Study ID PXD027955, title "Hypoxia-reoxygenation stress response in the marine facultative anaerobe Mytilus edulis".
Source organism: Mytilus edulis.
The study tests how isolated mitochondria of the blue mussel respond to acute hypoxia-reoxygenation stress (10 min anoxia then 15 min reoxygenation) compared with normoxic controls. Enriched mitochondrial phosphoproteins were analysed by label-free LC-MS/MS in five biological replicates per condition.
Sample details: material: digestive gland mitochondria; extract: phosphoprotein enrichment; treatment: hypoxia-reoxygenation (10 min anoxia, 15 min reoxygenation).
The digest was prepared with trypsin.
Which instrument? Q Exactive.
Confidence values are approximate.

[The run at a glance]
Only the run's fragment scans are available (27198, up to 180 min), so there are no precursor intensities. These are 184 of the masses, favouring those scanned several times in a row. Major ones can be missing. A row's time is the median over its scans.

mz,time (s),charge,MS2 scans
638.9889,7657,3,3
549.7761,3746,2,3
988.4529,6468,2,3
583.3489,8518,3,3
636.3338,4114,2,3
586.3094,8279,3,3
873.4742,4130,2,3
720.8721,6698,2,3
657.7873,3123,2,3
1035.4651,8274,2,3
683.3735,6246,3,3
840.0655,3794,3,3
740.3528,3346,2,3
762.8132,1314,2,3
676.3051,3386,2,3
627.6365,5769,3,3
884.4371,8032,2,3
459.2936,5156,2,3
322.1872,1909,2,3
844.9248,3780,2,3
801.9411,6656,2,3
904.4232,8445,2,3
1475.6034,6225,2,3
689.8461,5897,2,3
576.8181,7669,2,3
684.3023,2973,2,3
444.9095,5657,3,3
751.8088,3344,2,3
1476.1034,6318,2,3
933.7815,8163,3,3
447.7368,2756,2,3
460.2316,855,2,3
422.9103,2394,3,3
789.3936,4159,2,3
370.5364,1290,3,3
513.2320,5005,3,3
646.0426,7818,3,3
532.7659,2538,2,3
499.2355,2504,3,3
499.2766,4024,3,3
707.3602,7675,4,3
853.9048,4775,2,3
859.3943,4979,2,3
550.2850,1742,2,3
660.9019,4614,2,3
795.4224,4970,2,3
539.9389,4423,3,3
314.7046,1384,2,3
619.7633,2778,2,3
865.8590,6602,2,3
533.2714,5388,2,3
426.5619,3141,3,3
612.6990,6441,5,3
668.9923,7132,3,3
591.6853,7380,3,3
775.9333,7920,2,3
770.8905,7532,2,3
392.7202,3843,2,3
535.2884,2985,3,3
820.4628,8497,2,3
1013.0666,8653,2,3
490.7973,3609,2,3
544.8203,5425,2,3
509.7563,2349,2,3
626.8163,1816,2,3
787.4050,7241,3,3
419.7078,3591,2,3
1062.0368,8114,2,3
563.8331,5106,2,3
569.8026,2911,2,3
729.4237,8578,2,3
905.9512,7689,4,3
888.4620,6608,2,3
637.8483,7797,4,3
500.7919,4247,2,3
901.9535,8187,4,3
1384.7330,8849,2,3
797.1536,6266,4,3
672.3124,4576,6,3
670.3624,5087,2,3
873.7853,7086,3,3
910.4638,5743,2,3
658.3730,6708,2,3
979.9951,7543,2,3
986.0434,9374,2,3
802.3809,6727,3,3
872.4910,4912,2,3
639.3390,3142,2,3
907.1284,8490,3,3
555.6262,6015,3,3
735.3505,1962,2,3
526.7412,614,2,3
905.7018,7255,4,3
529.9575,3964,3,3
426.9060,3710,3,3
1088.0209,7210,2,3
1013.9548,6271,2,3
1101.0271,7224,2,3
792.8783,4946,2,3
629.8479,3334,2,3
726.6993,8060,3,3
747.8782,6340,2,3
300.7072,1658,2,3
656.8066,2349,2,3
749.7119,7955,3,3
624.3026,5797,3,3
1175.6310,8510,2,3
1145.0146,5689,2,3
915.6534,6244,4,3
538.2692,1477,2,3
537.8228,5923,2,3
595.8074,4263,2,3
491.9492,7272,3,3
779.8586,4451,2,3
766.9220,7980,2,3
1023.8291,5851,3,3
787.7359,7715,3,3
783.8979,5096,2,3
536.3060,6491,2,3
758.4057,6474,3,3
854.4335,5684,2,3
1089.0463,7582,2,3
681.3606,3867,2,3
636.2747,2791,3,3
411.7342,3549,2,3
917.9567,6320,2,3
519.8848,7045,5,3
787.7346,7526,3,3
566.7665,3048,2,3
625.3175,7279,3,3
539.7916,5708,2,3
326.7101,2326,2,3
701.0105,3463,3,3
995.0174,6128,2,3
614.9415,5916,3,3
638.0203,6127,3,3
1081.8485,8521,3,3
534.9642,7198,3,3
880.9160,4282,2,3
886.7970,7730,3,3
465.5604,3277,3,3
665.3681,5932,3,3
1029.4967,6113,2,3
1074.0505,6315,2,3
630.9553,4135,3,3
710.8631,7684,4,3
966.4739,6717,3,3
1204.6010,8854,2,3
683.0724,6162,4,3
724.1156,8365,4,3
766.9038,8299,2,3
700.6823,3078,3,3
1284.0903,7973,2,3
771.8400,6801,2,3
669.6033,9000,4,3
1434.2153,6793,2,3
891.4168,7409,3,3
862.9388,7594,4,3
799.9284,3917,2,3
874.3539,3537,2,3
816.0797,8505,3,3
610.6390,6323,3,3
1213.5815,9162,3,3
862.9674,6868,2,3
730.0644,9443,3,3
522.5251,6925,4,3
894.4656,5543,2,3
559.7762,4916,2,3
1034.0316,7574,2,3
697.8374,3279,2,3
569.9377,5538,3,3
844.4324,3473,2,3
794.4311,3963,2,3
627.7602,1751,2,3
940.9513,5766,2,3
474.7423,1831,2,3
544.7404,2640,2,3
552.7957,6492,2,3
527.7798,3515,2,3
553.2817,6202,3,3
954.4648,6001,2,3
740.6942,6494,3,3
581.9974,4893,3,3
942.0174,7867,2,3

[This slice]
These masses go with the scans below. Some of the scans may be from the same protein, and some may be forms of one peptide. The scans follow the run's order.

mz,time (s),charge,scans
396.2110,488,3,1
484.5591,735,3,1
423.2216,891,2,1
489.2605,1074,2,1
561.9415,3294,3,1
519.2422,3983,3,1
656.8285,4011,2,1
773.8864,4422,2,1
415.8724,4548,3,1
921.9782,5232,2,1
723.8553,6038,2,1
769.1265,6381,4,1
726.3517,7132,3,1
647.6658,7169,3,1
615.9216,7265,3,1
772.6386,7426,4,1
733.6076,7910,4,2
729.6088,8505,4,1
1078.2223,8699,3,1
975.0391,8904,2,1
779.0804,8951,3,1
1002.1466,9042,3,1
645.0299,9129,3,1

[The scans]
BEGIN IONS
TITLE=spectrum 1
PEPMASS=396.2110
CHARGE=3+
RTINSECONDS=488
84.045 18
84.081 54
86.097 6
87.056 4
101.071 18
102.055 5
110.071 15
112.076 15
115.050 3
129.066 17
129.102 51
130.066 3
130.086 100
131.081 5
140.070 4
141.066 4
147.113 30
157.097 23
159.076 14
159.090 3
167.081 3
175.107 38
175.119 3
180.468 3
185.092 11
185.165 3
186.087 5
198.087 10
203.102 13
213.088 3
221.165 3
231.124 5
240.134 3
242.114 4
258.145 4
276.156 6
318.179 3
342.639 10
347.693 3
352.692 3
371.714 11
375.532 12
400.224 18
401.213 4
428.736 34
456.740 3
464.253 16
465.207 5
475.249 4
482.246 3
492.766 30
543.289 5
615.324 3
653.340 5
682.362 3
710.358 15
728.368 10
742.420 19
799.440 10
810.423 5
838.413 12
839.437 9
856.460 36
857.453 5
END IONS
Peptide candidates:
#1 TTGAGGPNRVEK (secure)
Peak assignments: 147.113 y1, 276.156 y2, 742.420 y6, 371.714 y6 2+, 799.440 y7, 400.224 y7 2+, 856.460 y8, 428.736 y8 2+, 464.253 y9 2+, 492.766 y10 2+, 543.289 y11 2+, 203.102 b2, 129.102 y1-H2O, 130.086 y1-NH3, 258.145 y2-H2O, 130.066 y2-NH3 2+, 839.437 y8-NH3, 185.092 b2-H2O, 242.114 b3-H2O, 175.107 a2, 101.071 int(GA-CO), 115.050 int(GG), 129.066 int(GA), 131.081 int(TG-CO), 141.066 int(TG-H2O), 159.076 int(TG), 186.087 int(GAG), 84.045 imm(E-H2O), 84.081 imm(K-NH3), 87.056 imm(N), 102.055 imm(E)

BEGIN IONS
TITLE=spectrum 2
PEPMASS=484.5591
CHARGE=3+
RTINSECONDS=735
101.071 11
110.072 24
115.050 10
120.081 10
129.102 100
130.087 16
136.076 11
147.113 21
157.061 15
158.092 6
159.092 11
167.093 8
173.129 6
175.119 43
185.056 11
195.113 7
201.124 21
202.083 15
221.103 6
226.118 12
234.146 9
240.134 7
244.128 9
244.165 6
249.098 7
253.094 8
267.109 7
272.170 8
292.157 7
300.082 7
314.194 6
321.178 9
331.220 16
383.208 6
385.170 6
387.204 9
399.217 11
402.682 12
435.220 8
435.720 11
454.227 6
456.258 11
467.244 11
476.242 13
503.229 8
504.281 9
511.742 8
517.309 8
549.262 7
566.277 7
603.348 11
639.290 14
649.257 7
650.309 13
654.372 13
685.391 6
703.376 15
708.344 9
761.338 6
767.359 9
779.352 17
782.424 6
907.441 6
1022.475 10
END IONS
Peptide candidates:
#1 SNDIDKETNNSSK (secure)
Peak assignments: 147.113 y1, 234.146 y2, 321.178 y3, 435.220 y4, 549.262 y5, 650.309 y6, 779.352 y7, 907.441 y8, 454.227 y8 2+, 1022.475 y9, 511.742 y9 2+, 202.083 b2, 129.102 y1-H2O, 130.087 y1-NH3, 761.338 y7-H2O, 503.229 y9-NH3 2+, 185.056 b2-NH3, 300.082 b3-NH3

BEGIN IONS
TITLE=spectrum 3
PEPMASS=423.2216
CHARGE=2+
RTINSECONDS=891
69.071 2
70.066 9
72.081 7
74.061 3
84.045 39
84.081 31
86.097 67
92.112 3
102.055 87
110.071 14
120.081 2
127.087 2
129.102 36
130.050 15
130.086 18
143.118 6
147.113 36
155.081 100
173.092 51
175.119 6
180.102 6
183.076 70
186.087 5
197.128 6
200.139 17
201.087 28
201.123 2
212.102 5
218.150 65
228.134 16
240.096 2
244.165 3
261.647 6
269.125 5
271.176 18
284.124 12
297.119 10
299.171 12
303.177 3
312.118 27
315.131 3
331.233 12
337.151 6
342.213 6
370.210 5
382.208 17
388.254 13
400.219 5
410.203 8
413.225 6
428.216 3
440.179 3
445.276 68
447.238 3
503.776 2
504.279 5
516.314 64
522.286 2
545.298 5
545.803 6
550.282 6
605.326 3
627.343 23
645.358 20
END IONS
Peptide candidates:
#1 EAEAGGIAK (secure)
Peak assignments: 147.113 y1, 218.150 y2, 331.233 y3, 388.254 y4, 445.276 y5, 516.314 y6, 645.358 y7, 201.087 b2, 129.102 y1-H2O, 130.086 y1-NH3, 200.139 y2-H2O, 201.123 y2-NH3, 627.343 y7-H2O, 183.076 b2-H2O, 312.118 b3-H2O, 440.179 b5-H2O, 102.055 a1, 173.092 a2, 186.087 int(AGG), 228.134 int(GGI), 299.171 int(AGGI), 315.131 int(EAGG), 84.045 imm(E-H2O), 84.081 imm(K-NH3), 86.097 imm(L/I)

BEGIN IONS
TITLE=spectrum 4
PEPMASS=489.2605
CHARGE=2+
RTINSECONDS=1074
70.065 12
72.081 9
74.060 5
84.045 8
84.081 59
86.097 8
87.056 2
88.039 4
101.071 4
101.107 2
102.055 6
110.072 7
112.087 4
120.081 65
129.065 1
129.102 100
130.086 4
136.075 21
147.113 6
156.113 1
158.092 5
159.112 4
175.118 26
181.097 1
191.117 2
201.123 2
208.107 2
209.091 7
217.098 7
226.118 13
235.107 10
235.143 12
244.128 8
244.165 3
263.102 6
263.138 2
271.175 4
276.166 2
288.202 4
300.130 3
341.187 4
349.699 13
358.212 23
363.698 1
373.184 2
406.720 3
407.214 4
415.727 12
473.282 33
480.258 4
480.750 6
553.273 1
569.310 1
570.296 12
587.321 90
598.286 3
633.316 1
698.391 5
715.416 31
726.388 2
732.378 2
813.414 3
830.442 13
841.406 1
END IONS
Peptide candidates:
#1 FDKNGQLR (secure)
Peak assignments: 175.118 y1, 288.202 y2, 473.282 y4, 587.321 y5, 715.416 y6, 358.212 y6 2+, 830.442 y7, 415.727 y7 2+, 263.102 b2, 158.092 y1-NH3, 271.175 y2-NH3, 570.296 y5-NH3, 698.391 y6-NH3, 349.699 y6-NH3 2+, 813.414 y7-NH3, 406.720 y7-H2O 2+, 407.214 y7-NH3 2+, 373.184 b3-H2O, 235.107 a2, 480.258 p-H2O 2+, 480.750 p-NH3 2+, 244.128 int(DK), 300.130 int(NGQ), 84.045 imm(Q-NH3), 84.081 imm(K-NH3), 86.097 imm(L/I), 87.056 imm(N), 88.039 imm(D), 101.071 imm(Q), 101.107 imm(K), 112.087 imm(R-NH3), 120.081 imm(F)

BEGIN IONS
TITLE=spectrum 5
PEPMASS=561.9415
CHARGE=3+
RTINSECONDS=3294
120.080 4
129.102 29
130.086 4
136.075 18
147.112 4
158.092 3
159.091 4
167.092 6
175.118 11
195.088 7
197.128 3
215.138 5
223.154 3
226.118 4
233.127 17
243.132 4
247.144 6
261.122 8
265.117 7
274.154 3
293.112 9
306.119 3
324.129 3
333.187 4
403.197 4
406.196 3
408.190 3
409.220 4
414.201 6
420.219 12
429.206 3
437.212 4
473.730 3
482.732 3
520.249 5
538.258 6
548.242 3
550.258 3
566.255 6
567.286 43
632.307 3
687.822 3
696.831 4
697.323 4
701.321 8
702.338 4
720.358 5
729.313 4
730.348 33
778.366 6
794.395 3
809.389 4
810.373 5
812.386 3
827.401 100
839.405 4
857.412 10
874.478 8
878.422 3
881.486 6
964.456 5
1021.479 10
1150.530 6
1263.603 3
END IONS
Peptide candidates:
#1 KYELEGHPYFSSAR (secure)
Peak assignments: 175.118 y1, 333.187 y3, 420.219 y4, 567.286 y5, 730.348 y6, 827.401 y7, 414.201 y7 2+, 964.456 y8, 482.732 y8 2+, 1021.479 y9, 1150.530 y10, 1263.603 y11, 632.307 y11 2+, 696.831 y12 2+, 778.366 y13 2+, 720.358 b6, 857.412 b7, 429.206 b7 2+, 158.092 y1-NH3, 550.258 y5-NH3, 809.389 y7-H2O, 810.373 y7-NH3, 473.730 y8-H2O 2+, 687.822 y12-H2O 2+, 274.154 b2-H2O, 403.197 b3-H2O, 702.338 b6-H2O, 839.405 b7-H2O, 167.092 int(GH-CO), 195.088 int(GH), 215.138 int(EL-CO), 233.127 int(PY-CO), 243.132 int(EL), 261.122 int(PY), 265.117 int(YE-CO), 293.112 int(YE), 306.119 int(EGH-H2O), 324.129 int(EGH), 406.196 int(YEL), 408.190 int(PYF), 437.212 int(LEGH), 120.080 imm(F), 136.075 imm(Y)

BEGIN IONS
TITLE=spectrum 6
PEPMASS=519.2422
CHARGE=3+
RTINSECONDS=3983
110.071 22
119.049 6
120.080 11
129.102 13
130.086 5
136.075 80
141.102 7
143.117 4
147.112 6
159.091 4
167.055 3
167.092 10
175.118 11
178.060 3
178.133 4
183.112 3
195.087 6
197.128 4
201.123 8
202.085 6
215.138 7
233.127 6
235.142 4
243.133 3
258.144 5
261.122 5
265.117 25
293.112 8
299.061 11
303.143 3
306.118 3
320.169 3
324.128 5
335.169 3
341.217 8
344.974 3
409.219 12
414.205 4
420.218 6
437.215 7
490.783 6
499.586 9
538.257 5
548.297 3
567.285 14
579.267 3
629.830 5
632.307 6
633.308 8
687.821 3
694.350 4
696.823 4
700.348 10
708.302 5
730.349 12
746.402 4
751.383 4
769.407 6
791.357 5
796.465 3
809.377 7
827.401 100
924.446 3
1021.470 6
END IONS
Compared with scan 5, this peptide measures about 128.10 Da lighter. Shared peaks include scan 5's y1, y4, y5, y6, y7, y7 2+, y11 2+ and y12 2+.
Peptide candidates:
#1 YELEGHPYFSSAR (secure)
Peak assignments: 175.118 y1, 420.218 y4, 567.285 y5, 730.349 y6, 827.401 y7, 414.205 y7 2+, 632.307 y11 2+, 696.823 y12 2+, 293.112 b2, 687.821 y12-H2O 2+, 265.117 a2, 167.092 int(GH-CO), 195.087 int(GH), 215.138 int(EL-CO), 233.127 int(PY-CO), 243.133 int(EL), 261.122 int(PY), 306.118 int(EGH-H2O), 324.128 int(EGH), 437.215 int(LEGH), 110.071 imm(H), 120.080 imm(F), 136.075 imm(Y)

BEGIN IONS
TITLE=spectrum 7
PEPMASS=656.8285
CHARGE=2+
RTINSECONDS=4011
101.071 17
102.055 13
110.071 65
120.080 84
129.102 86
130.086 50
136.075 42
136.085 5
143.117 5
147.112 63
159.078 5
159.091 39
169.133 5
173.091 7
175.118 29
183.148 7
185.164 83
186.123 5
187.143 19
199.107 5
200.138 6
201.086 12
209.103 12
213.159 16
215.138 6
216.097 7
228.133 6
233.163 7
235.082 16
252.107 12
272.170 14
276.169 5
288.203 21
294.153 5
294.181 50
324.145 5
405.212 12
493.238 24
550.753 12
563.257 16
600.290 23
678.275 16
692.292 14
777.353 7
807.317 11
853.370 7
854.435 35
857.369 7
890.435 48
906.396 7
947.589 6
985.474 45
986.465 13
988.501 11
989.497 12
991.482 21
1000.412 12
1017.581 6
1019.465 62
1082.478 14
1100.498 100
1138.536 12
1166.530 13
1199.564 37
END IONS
Peptide candidates:
#1 IVDGSRFDEFK (secure)
Peak assignments: 147.112 y1, 294.181 y2, 985.474 y8, 493.238 y8 2+, 1100.498 y9, 550.753 y9 2+, 1199.564 y10, 600.290 y10 2+, 213.159 b2, 890.435 b8, 129.102 y1-H2O, 130.086 y1-NH3, 276.169 y2-H2O, 405.212 y3-H2O, 1082.478 y9-H2O, 185.164 a2, 102.055 imm(E), 120.080 imm(F)

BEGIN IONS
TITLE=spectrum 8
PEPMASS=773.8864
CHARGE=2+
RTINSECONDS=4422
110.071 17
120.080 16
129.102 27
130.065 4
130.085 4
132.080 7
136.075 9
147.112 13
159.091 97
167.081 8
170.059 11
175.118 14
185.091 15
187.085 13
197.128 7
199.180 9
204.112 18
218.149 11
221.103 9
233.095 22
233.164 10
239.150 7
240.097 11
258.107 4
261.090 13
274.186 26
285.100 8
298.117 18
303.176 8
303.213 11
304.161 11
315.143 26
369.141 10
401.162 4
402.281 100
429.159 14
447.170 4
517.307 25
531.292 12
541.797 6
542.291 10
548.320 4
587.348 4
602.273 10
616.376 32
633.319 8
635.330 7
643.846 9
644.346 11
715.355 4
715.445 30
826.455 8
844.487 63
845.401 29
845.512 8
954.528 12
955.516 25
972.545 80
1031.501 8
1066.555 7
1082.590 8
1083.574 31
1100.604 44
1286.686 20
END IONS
Peptide candidates:
#1 EMWQQEVVDVRK (secure)
Peak assignments: 147.112 y1, 303.213 y2, 402.281 y3, 517.307 y4, 616.376 y5, 715.445 y6, 844.487 y7, 972.545 y8, 1100.604 y9, 1286.686 y10, 643.846 y10 2+, 261.090 b2, 447.170 b3, 129.102 y1-H2O, 130.085 y1-NH3, 954.528 y8-H2O, 955.516 y8-NH3, 1082.590 y9-H2O, 1083.574 y9-NH3, 541.797 y9-H2O 2+, 542.291 y9-NH3 2+, 635.330 y10-NH3 2+, 429.159 b3-H2O, 233.095 a2, 240.097 int(QE-H2O), 258.107 int(QE), 315.143 int(WQ), 159.091 imm(W), 644.346 y10 2+ M+1

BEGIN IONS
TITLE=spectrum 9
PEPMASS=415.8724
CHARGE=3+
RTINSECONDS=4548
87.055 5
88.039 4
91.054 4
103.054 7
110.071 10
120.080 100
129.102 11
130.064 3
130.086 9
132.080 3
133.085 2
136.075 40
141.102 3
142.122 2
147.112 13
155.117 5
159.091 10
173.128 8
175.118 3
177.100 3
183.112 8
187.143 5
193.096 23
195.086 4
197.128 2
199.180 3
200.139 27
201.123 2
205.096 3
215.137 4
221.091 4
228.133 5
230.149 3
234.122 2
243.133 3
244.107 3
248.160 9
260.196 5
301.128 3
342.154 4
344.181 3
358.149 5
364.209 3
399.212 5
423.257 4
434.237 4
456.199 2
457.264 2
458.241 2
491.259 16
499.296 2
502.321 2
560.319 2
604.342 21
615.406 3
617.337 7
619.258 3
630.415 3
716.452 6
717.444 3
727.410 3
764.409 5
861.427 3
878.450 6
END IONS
Peptide candidates:
#1 FGYNFGHYLK (secure)
Peak assignments: 147.112 y1, 260.196 y2, 423.257 y3, 560.319 y4, 617.337 y5, 764.409 y6, 878.450 y7, 205.096 b2, 129.102 y1-H2O, 130.086 y1-NH3, 861.427 y7-NH3, 177.100 a2, 193.096 int(GY-CO), 195.086 int(GH), 221.091 int(GY), 301.128 int(HY), 342.154 int(FGH), 358.149 int(GHY), 456.199 int(NFGH), 87.055 imm(N), 110.071 imm(H), 120.080 imm(F), 136.075 imm(Y)

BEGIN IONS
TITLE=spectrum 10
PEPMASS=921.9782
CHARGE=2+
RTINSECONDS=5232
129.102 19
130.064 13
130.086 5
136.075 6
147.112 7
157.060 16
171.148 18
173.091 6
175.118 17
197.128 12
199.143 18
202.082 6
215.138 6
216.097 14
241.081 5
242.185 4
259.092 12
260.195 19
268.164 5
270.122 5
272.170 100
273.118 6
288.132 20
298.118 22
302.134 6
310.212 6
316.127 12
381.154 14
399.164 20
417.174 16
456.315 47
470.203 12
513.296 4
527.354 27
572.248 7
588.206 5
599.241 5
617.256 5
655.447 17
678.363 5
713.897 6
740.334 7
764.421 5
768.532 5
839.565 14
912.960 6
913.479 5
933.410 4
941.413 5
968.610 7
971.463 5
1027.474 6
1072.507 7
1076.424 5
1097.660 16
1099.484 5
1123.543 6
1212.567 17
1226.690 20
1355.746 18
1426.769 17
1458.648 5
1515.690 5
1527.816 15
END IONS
Peptide candidates:
#1 EWTAEEEEALKAPVIK (secure)
Peak assignments: 147.112 y1, 260.195 y2, 456.315 y4, 527.354 y5, 655.447 y6, 768.532 y7, 839.565 y8, 968.610 y9, 1097.660 y10, 1226.690 y11, 1355.746 y12, 678.363 y12 2+, 1426.769 y13, 713.897 y13 2+, 1527.816 y14, 764.421 y14 2+, 316.127 b2, 417.174 b3, 617.256 b5, 129.102 y1-H2O, 130.086 y1-NH3, 242.185 y2-H2O, 298.118 b2-H2O, 399.164 b3-H2O, 470.203 b4-H2O, 599.241 b5-H2O, 288.132 a2, 912.960 p-H2O 2+, 173.091 int(TA), 197.128 int(PV), 241.081 int(EE-H2O), 259.092 int(EE), 268.164 int(APV), 302.134 int(TAE), 310.212 int(PVI)

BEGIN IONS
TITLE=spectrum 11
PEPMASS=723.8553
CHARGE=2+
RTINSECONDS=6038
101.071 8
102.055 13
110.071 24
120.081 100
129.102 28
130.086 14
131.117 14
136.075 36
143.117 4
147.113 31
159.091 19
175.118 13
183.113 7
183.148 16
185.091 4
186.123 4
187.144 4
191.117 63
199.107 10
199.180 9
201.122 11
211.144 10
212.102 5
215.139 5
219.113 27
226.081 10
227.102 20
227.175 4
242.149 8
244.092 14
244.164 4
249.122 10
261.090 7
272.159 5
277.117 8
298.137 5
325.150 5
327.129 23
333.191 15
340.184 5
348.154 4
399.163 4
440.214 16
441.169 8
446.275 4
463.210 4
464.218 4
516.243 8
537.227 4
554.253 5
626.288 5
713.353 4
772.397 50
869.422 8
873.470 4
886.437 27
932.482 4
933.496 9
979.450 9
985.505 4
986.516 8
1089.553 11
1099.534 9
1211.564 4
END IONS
Peptide candidates:
#1 AFENVNPNDLWK (secure)
Peak assignments: 147.113 y1, 333.191 y2, 446.275 y3, 772.397 y6, 886.437 y7, 985.505 y8, 219.113 b2, 348.154 b3, 129.102 y1-H2O, 130.086 y1-NH3, 869.422 y7-NH3, 1211.564 y10-NH3, 191.117 a2, 212.102 int(NP), 226.081 int(EN-H2O), 244.092 int(EN), 249.122 int(FE-CO), 277.117 int(FE), 327.129 int(PND), 440.214 int(PNDL), 441.169 int(NPND), 626.288 int(PNDLW), 102.055 imm(E), 120.081 imm(F), 159.091 imm(W)

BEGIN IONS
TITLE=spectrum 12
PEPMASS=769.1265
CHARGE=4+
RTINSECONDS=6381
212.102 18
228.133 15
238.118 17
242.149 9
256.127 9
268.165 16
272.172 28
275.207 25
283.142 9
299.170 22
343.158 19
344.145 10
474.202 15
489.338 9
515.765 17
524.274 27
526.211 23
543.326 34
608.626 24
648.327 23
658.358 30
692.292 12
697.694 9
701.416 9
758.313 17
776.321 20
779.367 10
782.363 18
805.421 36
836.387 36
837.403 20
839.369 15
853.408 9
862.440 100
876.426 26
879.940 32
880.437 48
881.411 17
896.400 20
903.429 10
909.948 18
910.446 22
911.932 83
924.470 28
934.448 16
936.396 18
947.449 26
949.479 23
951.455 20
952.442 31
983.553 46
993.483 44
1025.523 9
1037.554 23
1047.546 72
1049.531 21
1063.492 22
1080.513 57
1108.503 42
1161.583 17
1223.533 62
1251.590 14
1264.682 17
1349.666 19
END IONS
Peptide candidates:
#1 AINPEFGFFGVAPGTSMSTNPNAM[+15.9949]ETIKK picked at isotope +1 (probable)
Peak assignments: 275.207 y2, 489.338 y4, 1047.546 y9, 524.274 y9 2+, 1161.583 y10, 1349.666 y12, 911.932 y17 2+, 947.449 y18 2+, 299.170 b3, 876.426 b8, 1080.513 b10, 701.416 y6-CH4SO, 983.553 y9-CH4SO, 515.765 y9-NH3 2+, 879.940 y17-CH4SO 2+, 903.429 y17-NH3 2+, 1063.492 b10-NH3, 228.133 int(GVA), 238.118 int(PGT-H2O), 256.127 int(PGT), 268.165 int(VAP), 343.158 int(PGTS), 474.202 int(PGTSM), 880.437 y17-CH4SO 2+ M+1

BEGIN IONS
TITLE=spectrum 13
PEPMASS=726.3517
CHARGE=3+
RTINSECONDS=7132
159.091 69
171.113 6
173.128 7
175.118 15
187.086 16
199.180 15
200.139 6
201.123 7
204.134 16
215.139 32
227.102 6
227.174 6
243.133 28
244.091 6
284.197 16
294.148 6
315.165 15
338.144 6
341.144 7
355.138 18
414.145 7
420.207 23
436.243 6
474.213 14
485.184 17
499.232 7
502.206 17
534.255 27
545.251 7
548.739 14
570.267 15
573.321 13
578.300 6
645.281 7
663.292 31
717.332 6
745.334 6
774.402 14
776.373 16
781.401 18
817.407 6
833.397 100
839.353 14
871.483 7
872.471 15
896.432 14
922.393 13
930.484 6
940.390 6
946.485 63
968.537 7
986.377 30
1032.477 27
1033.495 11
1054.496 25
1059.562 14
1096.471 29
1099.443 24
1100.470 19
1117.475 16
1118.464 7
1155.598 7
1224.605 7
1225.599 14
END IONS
Peptide candidates:
#1 EGWFAEHM[+15.9949]LILGLENSEGK picked at isotope +1 (probable)
Peak assignments: 204.134 y2, 420.207 y4, 534.255 y5, 663.292 y6, 776.373 y7, 833.397 y8, 946.485 y9, 1059.562 y10, 1117.475 b9, 315.165 y3-H2O, 645.281 y6-H2O, 355.138 b3-H2O, 502.206 b4-H2O, 839.353 b7-H2O, 940.390 b8-CH4SO, 986.377 b8-H2O, 171.113 int(LG), 199.180 int(LI-CO), 215.139 int(LE-CO), 227.174 int(LI), 243.133 int(LE), 244.091 int(EN), 284.197 int(ILG), 338.144 int(AEH), 414.145 int(EHM[+15.9949]), 159.091 imm(W)

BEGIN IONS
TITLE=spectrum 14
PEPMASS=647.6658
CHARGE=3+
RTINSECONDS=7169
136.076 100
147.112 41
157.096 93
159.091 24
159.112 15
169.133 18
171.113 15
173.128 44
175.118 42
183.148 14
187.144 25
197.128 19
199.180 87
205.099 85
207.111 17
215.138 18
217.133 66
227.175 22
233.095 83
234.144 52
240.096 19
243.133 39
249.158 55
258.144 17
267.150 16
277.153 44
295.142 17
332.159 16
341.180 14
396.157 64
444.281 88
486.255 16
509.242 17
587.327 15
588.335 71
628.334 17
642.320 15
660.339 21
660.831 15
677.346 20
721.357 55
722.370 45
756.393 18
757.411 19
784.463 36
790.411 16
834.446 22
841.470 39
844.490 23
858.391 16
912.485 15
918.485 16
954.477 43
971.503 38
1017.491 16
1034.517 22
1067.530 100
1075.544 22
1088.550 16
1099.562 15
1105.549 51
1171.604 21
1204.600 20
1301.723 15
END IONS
Peptide candidates:
#1 TMYIIPFSM[+15.9949]GPVGSPLSK (secure)
Peak assignments: 147.112 y1, 234.144 y2, 444.281 y4, 588.335 y6, 784.463 y8, 841.470 y9, 1075.544 y11, 660.339 y13 2+, 233.095 b2, 396.157 b3, 509.242 b4, 1204.600 y12-H2O, 628.334 y13-CH4SO 2+, 205.099 a2, 332.159 int(PFS), 341.180 int(PVGS), 136.076 imm(Y)

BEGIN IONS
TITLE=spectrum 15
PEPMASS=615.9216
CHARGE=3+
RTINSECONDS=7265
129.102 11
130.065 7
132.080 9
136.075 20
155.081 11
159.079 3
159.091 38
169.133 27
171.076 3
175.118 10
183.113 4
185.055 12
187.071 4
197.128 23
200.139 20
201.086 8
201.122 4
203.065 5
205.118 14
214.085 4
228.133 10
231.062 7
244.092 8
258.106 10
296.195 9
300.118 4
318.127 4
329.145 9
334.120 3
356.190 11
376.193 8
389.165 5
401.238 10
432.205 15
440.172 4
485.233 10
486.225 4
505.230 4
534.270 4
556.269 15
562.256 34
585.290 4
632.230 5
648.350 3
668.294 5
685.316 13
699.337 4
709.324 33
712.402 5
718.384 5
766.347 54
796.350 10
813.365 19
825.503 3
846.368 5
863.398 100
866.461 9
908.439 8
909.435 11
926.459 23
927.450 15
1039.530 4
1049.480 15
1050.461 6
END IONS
Peptide candidates:
#1 DDQGSFM[+15.9949]WPGFGENSR (secure)
Peak assignments: 175.118 y1, 376.193 y3, 505.230 y4, 562.256 y5, 709.324 y6, 766.347 y7, 863.398 y8, 432.205 y8 2+, 1049.480 y9, 231.062 b2, 846.368 y8-NH3, 632.230 b6-H2O, 203.065 a2, 155.081 int(PG), 187.071 int(GE), 244.092 int(DQ), 334.120 int(M[+15.9949]W), 159.091 imm(W)

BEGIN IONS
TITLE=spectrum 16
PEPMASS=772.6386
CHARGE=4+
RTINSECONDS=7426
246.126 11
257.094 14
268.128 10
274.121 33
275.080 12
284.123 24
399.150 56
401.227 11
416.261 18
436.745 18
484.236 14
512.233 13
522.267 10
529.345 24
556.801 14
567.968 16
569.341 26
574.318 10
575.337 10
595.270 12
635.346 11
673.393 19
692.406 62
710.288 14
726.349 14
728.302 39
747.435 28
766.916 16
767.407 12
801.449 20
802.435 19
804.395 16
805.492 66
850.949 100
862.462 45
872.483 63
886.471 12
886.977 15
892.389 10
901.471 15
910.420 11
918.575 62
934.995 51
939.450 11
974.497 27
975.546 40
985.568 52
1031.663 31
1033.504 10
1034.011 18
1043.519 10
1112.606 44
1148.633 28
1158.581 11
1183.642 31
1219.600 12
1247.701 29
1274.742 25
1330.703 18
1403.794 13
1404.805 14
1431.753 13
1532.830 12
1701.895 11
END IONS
Peptide candidates:
#1 LC[+57.0215]NPSTVHIC[+57.0215]DGSDKENELLLYILQR (probable)
Peak assignments: 416.261 y3, 529.345 y4, 692.406 y5, 805.492 y6, 918.575 y7, 1031.663 y8, 1274.742 y10, 1403.794 y11, 1033.504 y17 2+, 1158.581 y19 2+, 274.121 b2, 886.977 y15-H2O 2+, 892.389 b8-NH3, 246.126 a2, 522.267 int(PSTVH), 635.346 int(PSTVHI), 1034.011 y17 2+ M+1, 1404.805 y11 M+1

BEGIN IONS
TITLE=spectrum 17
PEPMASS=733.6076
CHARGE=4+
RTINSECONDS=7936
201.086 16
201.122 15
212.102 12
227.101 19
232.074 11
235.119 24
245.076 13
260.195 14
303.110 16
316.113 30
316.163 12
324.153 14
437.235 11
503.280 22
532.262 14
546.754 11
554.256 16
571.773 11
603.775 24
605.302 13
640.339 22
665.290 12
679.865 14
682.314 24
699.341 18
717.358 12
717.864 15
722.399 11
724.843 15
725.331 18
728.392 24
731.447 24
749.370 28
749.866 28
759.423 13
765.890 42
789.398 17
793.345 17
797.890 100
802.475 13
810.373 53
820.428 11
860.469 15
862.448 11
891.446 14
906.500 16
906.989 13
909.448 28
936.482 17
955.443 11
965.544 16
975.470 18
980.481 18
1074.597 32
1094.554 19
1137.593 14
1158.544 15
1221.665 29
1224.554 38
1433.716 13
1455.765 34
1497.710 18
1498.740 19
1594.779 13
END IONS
Peptide candidates:
#1 KYFDQQVAEDLPPEIM[+15.9949]EELHNLEK (probable)
Peak assignments: 503.280 y4, 640.339 y5, 1158.544 y9, 1497.710 y12, 749.370 y12 2+, 1594.779 y13, 797.890 y13 2+, 532.262 y13 3+, 554.256 b4, 682.314 b5, 810.373 b6, 909.448 b7, 980.481 b8, 1224.554 b10, 1433.716 y12-CH4SO, 765.890 y13-CH4SO 2+, 665.290 b5-NH3, 793.345 b6-NH3, 891.446 b7-H2O, 546.754 b9-NH3 2+, 603.775 b10-H2O 2+, 316.113 int(AED), 324.153 int(PPE), 437.235 int(LPPE), 749.866 y12 2+ M+1

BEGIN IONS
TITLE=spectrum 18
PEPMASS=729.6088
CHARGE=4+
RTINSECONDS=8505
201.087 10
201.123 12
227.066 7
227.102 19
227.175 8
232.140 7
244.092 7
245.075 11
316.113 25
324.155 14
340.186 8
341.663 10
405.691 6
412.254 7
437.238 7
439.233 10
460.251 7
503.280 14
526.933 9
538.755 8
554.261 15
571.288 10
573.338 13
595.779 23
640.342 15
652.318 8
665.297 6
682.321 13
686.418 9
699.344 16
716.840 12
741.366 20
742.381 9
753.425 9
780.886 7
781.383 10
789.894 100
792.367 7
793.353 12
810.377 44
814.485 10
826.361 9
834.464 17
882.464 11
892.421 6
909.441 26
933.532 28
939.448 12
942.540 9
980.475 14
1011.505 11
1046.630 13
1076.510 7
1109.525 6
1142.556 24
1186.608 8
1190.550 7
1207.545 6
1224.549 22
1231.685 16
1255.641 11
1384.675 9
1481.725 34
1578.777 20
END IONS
Relative to scan 17, the neutral mass is about 16.00 Da lighter. Recurring here: scan 17's b4, b5, b6, b7, b8, b10, y4 and y5. Shifted by that mass, divided by the ion's charge: scan 17's y9 to 1142.556, y12 to 1481.725, y12 2+ to 741.366, y13 to 1578.777, y13 2+ to 789.894.
Peptide candidates:
#1 KYFDQQVAEDLPPEIMEELHNLEK (secure)
Peak assignments: 503.280 y4, 640.342 y5, 753.425 y6, 882.464 y7, 1011.505 y8, 1142.556 y9, 1255.641 y10, 1384.675 y11, 1481.725 y12, 741.366 y12 2+, 1578.777 y13, 789.894 y13 2+, 526.933 y13 3+, 439.233 b3, 554.261 b4, 682.321 b5, 341.663 b5 2+, 810.377 b6, 405.691 b6 2+, 909.441 b7, 980.475 b8, 1109.525 b9, 1224.549 b10, 780.886 y13-H2O 2+, 781.383 y13-NH3 2+, 665.297 b5-NH3, 792.367 b6-H2O, 793.353 b6-NH3, 892.421 b7-NH3, 201.087 int(AE), 227.066 int(ED-H2O), 227.102 int(PE), 244.092 int(DQ), 245.075 int(ED), 316.113 int(AED), 324.155 int(PPE), 340.186 int(PEI), 437.238 int(LPPE)

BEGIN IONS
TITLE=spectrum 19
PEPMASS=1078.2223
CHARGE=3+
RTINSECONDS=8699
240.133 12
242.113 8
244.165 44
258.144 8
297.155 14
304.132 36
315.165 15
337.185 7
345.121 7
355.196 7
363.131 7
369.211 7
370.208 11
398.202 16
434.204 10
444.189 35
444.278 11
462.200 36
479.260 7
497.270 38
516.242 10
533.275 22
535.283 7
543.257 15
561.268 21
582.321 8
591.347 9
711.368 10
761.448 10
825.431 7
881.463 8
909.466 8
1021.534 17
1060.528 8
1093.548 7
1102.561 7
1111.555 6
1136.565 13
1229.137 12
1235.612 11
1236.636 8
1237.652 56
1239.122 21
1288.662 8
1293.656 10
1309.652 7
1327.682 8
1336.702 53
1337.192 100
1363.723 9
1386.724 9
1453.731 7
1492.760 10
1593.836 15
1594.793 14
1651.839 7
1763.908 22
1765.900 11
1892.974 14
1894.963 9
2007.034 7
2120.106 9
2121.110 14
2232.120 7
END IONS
Peptide candidates:
#1 SAVGM[+15.9949]VPTPGSINLEGLTEKVDMEGLFSLPK (secure)
Peak assignments: 244.165 y2, 444.278 y4, 591.347 y5, 761.448 y7, 1021.534 y9, 1136.565 y10, 1235.612 y11, 1363.723 y12, 1492.760 y13, 1593.836 y14, 1763.908 y16, 1892.974 y17, 2120.106 y19, 1237.652 y23 2+, 1336.702 y25 2+, 258.144 b3, 315.165 b4, 462.200 b5, 561.268 b6, 1229.137 y23-NH3 2+, 1327.682 y25-H2O 2+, 240.133 b3-H2O, 297.155 b4-H2O, 398.202 b5-CH4SO, 444.189 b5-H2O, 497.270 b6-CH4SO, 543.257 b6-H2O, 434.204 a5, 533.275 a6, 242.113 int(PGS), 304.132 int(VGM[+15.9949]), 355.196 int(PGSI), 582.321 int(PGSINL), 2121.110 y19 M+1

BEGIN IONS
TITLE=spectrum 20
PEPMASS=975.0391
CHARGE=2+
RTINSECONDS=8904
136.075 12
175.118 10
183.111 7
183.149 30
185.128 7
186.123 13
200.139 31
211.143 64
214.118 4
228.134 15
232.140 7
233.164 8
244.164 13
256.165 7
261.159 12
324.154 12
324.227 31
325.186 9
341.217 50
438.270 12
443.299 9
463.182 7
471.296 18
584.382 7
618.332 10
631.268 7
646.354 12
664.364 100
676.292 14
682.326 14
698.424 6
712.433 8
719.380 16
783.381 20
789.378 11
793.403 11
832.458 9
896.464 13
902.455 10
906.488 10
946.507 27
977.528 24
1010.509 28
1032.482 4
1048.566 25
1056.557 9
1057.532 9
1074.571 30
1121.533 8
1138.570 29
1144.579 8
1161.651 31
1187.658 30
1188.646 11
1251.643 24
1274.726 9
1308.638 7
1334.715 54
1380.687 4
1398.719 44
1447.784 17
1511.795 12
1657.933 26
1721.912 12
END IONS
Peptide candidates:
#1 NIPLIFLQNITGFM[+15.9949]VGR (secure)
Peak assignments: 175.118 y1, 232.140 y2, 682.326 y6, 783.381 y7, 896.464 y8, 1010.509 y9, 1138.570 y10, 1251.643 y11, 1398.719 y12, 1511.795 y13, 228.134 b2, 325.186 b3, 438.270 b4, 698.424 b6, 618.332 y6-CH4SO, 719.380 y7-CH4SO, 946.507 y9-CH4SO, 1074.571 y10-CH4SO, 1121.533 y10-NH3, 1187.658 y11-CH4SO, 1334.715 y12-CH4SO, 1657.933 y15-CH4SO, 200.139 a2, 324.227 int(IPL), 471.296 int(PLIF), 584.382 int(PLIFL), 712.433 int(PLIFLQ)

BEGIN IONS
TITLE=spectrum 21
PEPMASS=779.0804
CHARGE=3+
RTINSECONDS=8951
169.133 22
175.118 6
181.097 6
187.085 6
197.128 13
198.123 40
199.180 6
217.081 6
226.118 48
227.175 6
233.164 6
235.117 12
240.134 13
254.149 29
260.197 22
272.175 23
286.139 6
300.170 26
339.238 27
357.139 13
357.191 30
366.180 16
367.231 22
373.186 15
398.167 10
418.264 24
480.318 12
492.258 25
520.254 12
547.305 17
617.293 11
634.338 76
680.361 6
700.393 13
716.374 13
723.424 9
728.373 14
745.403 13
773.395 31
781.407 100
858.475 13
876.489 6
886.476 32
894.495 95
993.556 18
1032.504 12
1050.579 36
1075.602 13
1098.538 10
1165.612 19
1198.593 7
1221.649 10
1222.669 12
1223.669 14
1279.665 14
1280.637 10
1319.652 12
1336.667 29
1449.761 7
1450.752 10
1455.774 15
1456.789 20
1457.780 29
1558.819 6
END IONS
Peptide candidates:
#1 LWGYPVGILGNN[+0.9840]GVLFSESALK (secure)
Peak assignments: 260.197 y2, 418.264 y4, 547.305 y5, 634.338 y6, 781.407 y7, 894.495 y8, 993.556 y9, 1050.579 y10, 1165.612 y11, 1336.667 y13, 1449.761 y14, 300.170 b2, 357.191 b3, 520.254 b4, 716.374 b6, 773.395 b7, 886.476 b8, 1319.652 y13-NH3, 272.175 a2, 492.258 a4, 745.403 a7, 169.133 int(PV-CO), 197.128 int(PV), 199.180 int(IL-CO), 217.081 int(SE), 227.175 int(IL), 254.149 int(PVG), 367.231 int(PVGI), 480.318 int(PVGIL), 1450.752 y14 M+1

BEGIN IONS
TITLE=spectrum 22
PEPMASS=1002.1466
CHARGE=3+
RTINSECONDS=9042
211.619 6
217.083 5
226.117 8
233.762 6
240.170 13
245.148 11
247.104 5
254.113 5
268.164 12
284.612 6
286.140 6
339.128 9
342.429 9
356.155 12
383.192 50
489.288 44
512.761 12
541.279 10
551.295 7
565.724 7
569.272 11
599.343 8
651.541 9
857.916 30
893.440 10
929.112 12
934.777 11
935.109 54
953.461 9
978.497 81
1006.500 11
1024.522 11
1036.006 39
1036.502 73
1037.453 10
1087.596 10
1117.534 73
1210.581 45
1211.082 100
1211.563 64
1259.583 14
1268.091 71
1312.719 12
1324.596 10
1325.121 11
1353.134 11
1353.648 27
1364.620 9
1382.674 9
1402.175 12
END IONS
Peptide candidates:
#1 SNPGIDWYDGLAGYLLEDVYSADGTRR picked at isotope +1 (probable)
Peak assignments: 489.288 y4, 245.148 y4 2+, 1024.522 y9, 512.761 y9 2+, 857.916 y15 2+, 893.440 y16 2+, 978.497 y18 2+, 1036.006 y19 2+, 1117.534 y20 2+, 1210.581 y21 2+, 1268.091 y22 2+, 1353.134 y24 2+, 934.777 y25 3+, 356.155 b4, 1006.500 y9-H2O, 1259.583 y22-NH3 2+, 339.128 b4-NH3, 268.164 int(PGI), 286.140 int(GID), 383.192 int(PGID), 569.272 int(PGIDW), 935.109 y25 3+ M+1, 1036.502 y19 2+ M+1, 1211.082 y21 2+ M+1

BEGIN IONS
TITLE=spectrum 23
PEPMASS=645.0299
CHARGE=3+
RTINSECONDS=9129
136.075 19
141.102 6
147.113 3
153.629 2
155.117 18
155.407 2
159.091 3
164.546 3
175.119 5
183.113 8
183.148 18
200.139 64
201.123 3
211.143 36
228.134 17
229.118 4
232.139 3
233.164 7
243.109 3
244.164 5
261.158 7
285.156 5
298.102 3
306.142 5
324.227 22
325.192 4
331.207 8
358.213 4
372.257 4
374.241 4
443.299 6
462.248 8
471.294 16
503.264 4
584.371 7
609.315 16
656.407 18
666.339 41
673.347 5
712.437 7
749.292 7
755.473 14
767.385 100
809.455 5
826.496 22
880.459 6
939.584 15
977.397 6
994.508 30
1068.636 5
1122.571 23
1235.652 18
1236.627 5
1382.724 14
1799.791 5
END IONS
Relative to scan 20, the neutral mass is about 16.00 Da lighter. The peaks in common include that scan's b2, y1 and y2. Shifted by that mass: scan 20's y6 to 666.339, y7 to 767.385, y8 to 880.459, y9 to 994.508, y10 to 1122.571.
Peptide candidates:
#1 NIPLIFLQNITGFMVGR (secure)
Peak assignments: 175.119 y1, 232.139 y2, 331.207 y3, 462.248 y4, 609.315 y5, 666.339 y6, 767.385 y7, 880.459 y8, 994.508 y9, 1122.571 y10, 1235.652 y11, 1382.724 y12, 228.134 b2, 200.139 a2, 183.148 int(IP-CO), 211.143 int(IP), 233.164 int(IF-CO), 243.109 int(QN), 261.158 int(IF), 306.142 int(TGF), 324.227 int(IPL), 374.241 int(LIF), 471.294 int(PLIF), 503.264 int(FLQN), 712.437 int(PLIFLQ)

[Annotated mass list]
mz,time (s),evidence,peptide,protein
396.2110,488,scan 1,TTGAGGPNRVEK,T-complex protein 1 subunit delta (A0A8S3SBG8)
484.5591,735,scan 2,SNDIDKETNNSSK,Ubiquitin carboxyl-terminal hydrolase (A0A8S3QPE1)
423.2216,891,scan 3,EAEAGGIAK,E6.4.1.4B (A0A8S3QBH6)
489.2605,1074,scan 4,FDKNGQLR,phosphoenolpyruvate carboxykinase (GTP) (A0A8S3VAP4)
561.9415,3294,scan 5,KYELEGHPYFSSAR,E6.4.1.4B (A0A8S3QBH6)
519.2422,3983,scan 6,YELEGHPYFSSAR,E6.4.1.4B (A0A8S3QBH6)
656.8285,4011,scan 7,IVDGSRFDEFK,E6.4.1.4B (A0A8S3QBH6)
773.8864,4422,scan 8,EMWQQEVVDVRK,phosphoenolpyruvate carboxykinase (GTP) (A0A8S3VAP4)
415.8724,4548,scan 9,FGYNFGHYLK,phosphoenolpyruvate carboxykinase (GTP) (A0A8S3VAP4)
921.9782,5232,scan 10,EWTAEEEEALKAPVIK,E6.4.1.4B (A0A8S3QBH6)
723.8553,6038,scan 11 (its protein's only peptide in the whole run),AFENVNPNDLWK,PNKP (A0A8S3SZG6) (rests on one peptide)
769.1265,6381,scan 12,AINPEFGFFGVAPGTSMSTNPNAM[+15.9949]ETIKK picked at isotope +1,phosphoenolpyruvate carboxykinase (GTP) (A0A8S3VAP4)
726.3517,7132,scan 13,EGWFAEHM[+15.9949]LILGLENSEGK picked at isotope +1,phosphoenolpyruvate carboxykinase (GTP) (A0A8S3VAP4)
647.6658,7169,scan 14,TMYIIPFSM[+15.9949]GPVGSPLSK,phosphoenolpyruvate carboxykinase (GTP) (A0A8S3VAP4)
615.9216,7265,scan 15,DDQGSFM[+15.9949]WPGFGENSR,phosphoenolpyruvate carboxykinase (GTP) (A0A8S3VAP4)
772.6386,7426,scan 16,LC[+57.0215]NPSTVHIC[+57.0215]DGSDKENELLLYILQR,phosphoenolpyruvate carboxykinase (GTP) (A0A8S3VAP4)
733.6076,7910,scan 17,KYFDQQVAEDLPPEIM[+15.9949]EELHNLEK,phosphoenolpyruvate carboxykinase (GTP) (A0A8S3VAP4)
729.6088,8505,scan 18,KYFDQQVAEDLPPEIMEELHNLEK,phosphoenolpyruvate carboxykinase (GTP) (A0A8S3VAP4)
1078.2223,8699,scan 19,SAVGM[+15.9949]VPTPGSINLEGLTEKVDMEGLFSLPK,phosphoenolpyruvate carboxykinase (GTP) (A0A8S3VAP4)
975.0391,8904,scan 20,NIPLIFLQNITGFM[+15.9949]VGR,E6.4.1.4B (A0A8S3QBH6)
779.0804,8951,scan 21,LWGYPVGILGNN[+0.9840]GVLFSESALK,E6.4.1.4B (A0A8S3QBH6)
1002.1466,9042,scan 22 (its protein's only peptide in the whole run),SNPGIDWYDGLAGYLLEDVYSADGTRR picked at isotope +1,PNKP (A0A8S3SZG6) (rests on one peptide)
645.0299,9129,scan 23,NIPLIFLQNITGFMVGR,E6.4.1.4B (A0A8S3QBH6)

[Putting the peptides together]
- Scans 3, 5, 6, 7, 10, 20, 21 and 23: 7 peptides of E6.4.1.4B (MEDL_6467, A0A8S3QBH6). These scans cover residues 46-56, 70-91, 103-128 and 204-233 of its 271 residues.
- Scans 4, 8, 9, 12, 13, 14, 15, 16, 17, 18 and 19: 10 peptides of phosphoenolpyruvate carboxykinase (GTP) (MEDL_62346, A0A8S3VAP4). These scans cover residues 70-95, 172-189, 292-310, 351-387, 521-530, 555-570 and 588-653 of its 659 residues.
- Scans 11 and 22: 2 peptides of PNKP (MEDL_37286, A0A8S3SZG6). These scans cover residues 1192-1203 and 1283-1309 of its 1506 residues.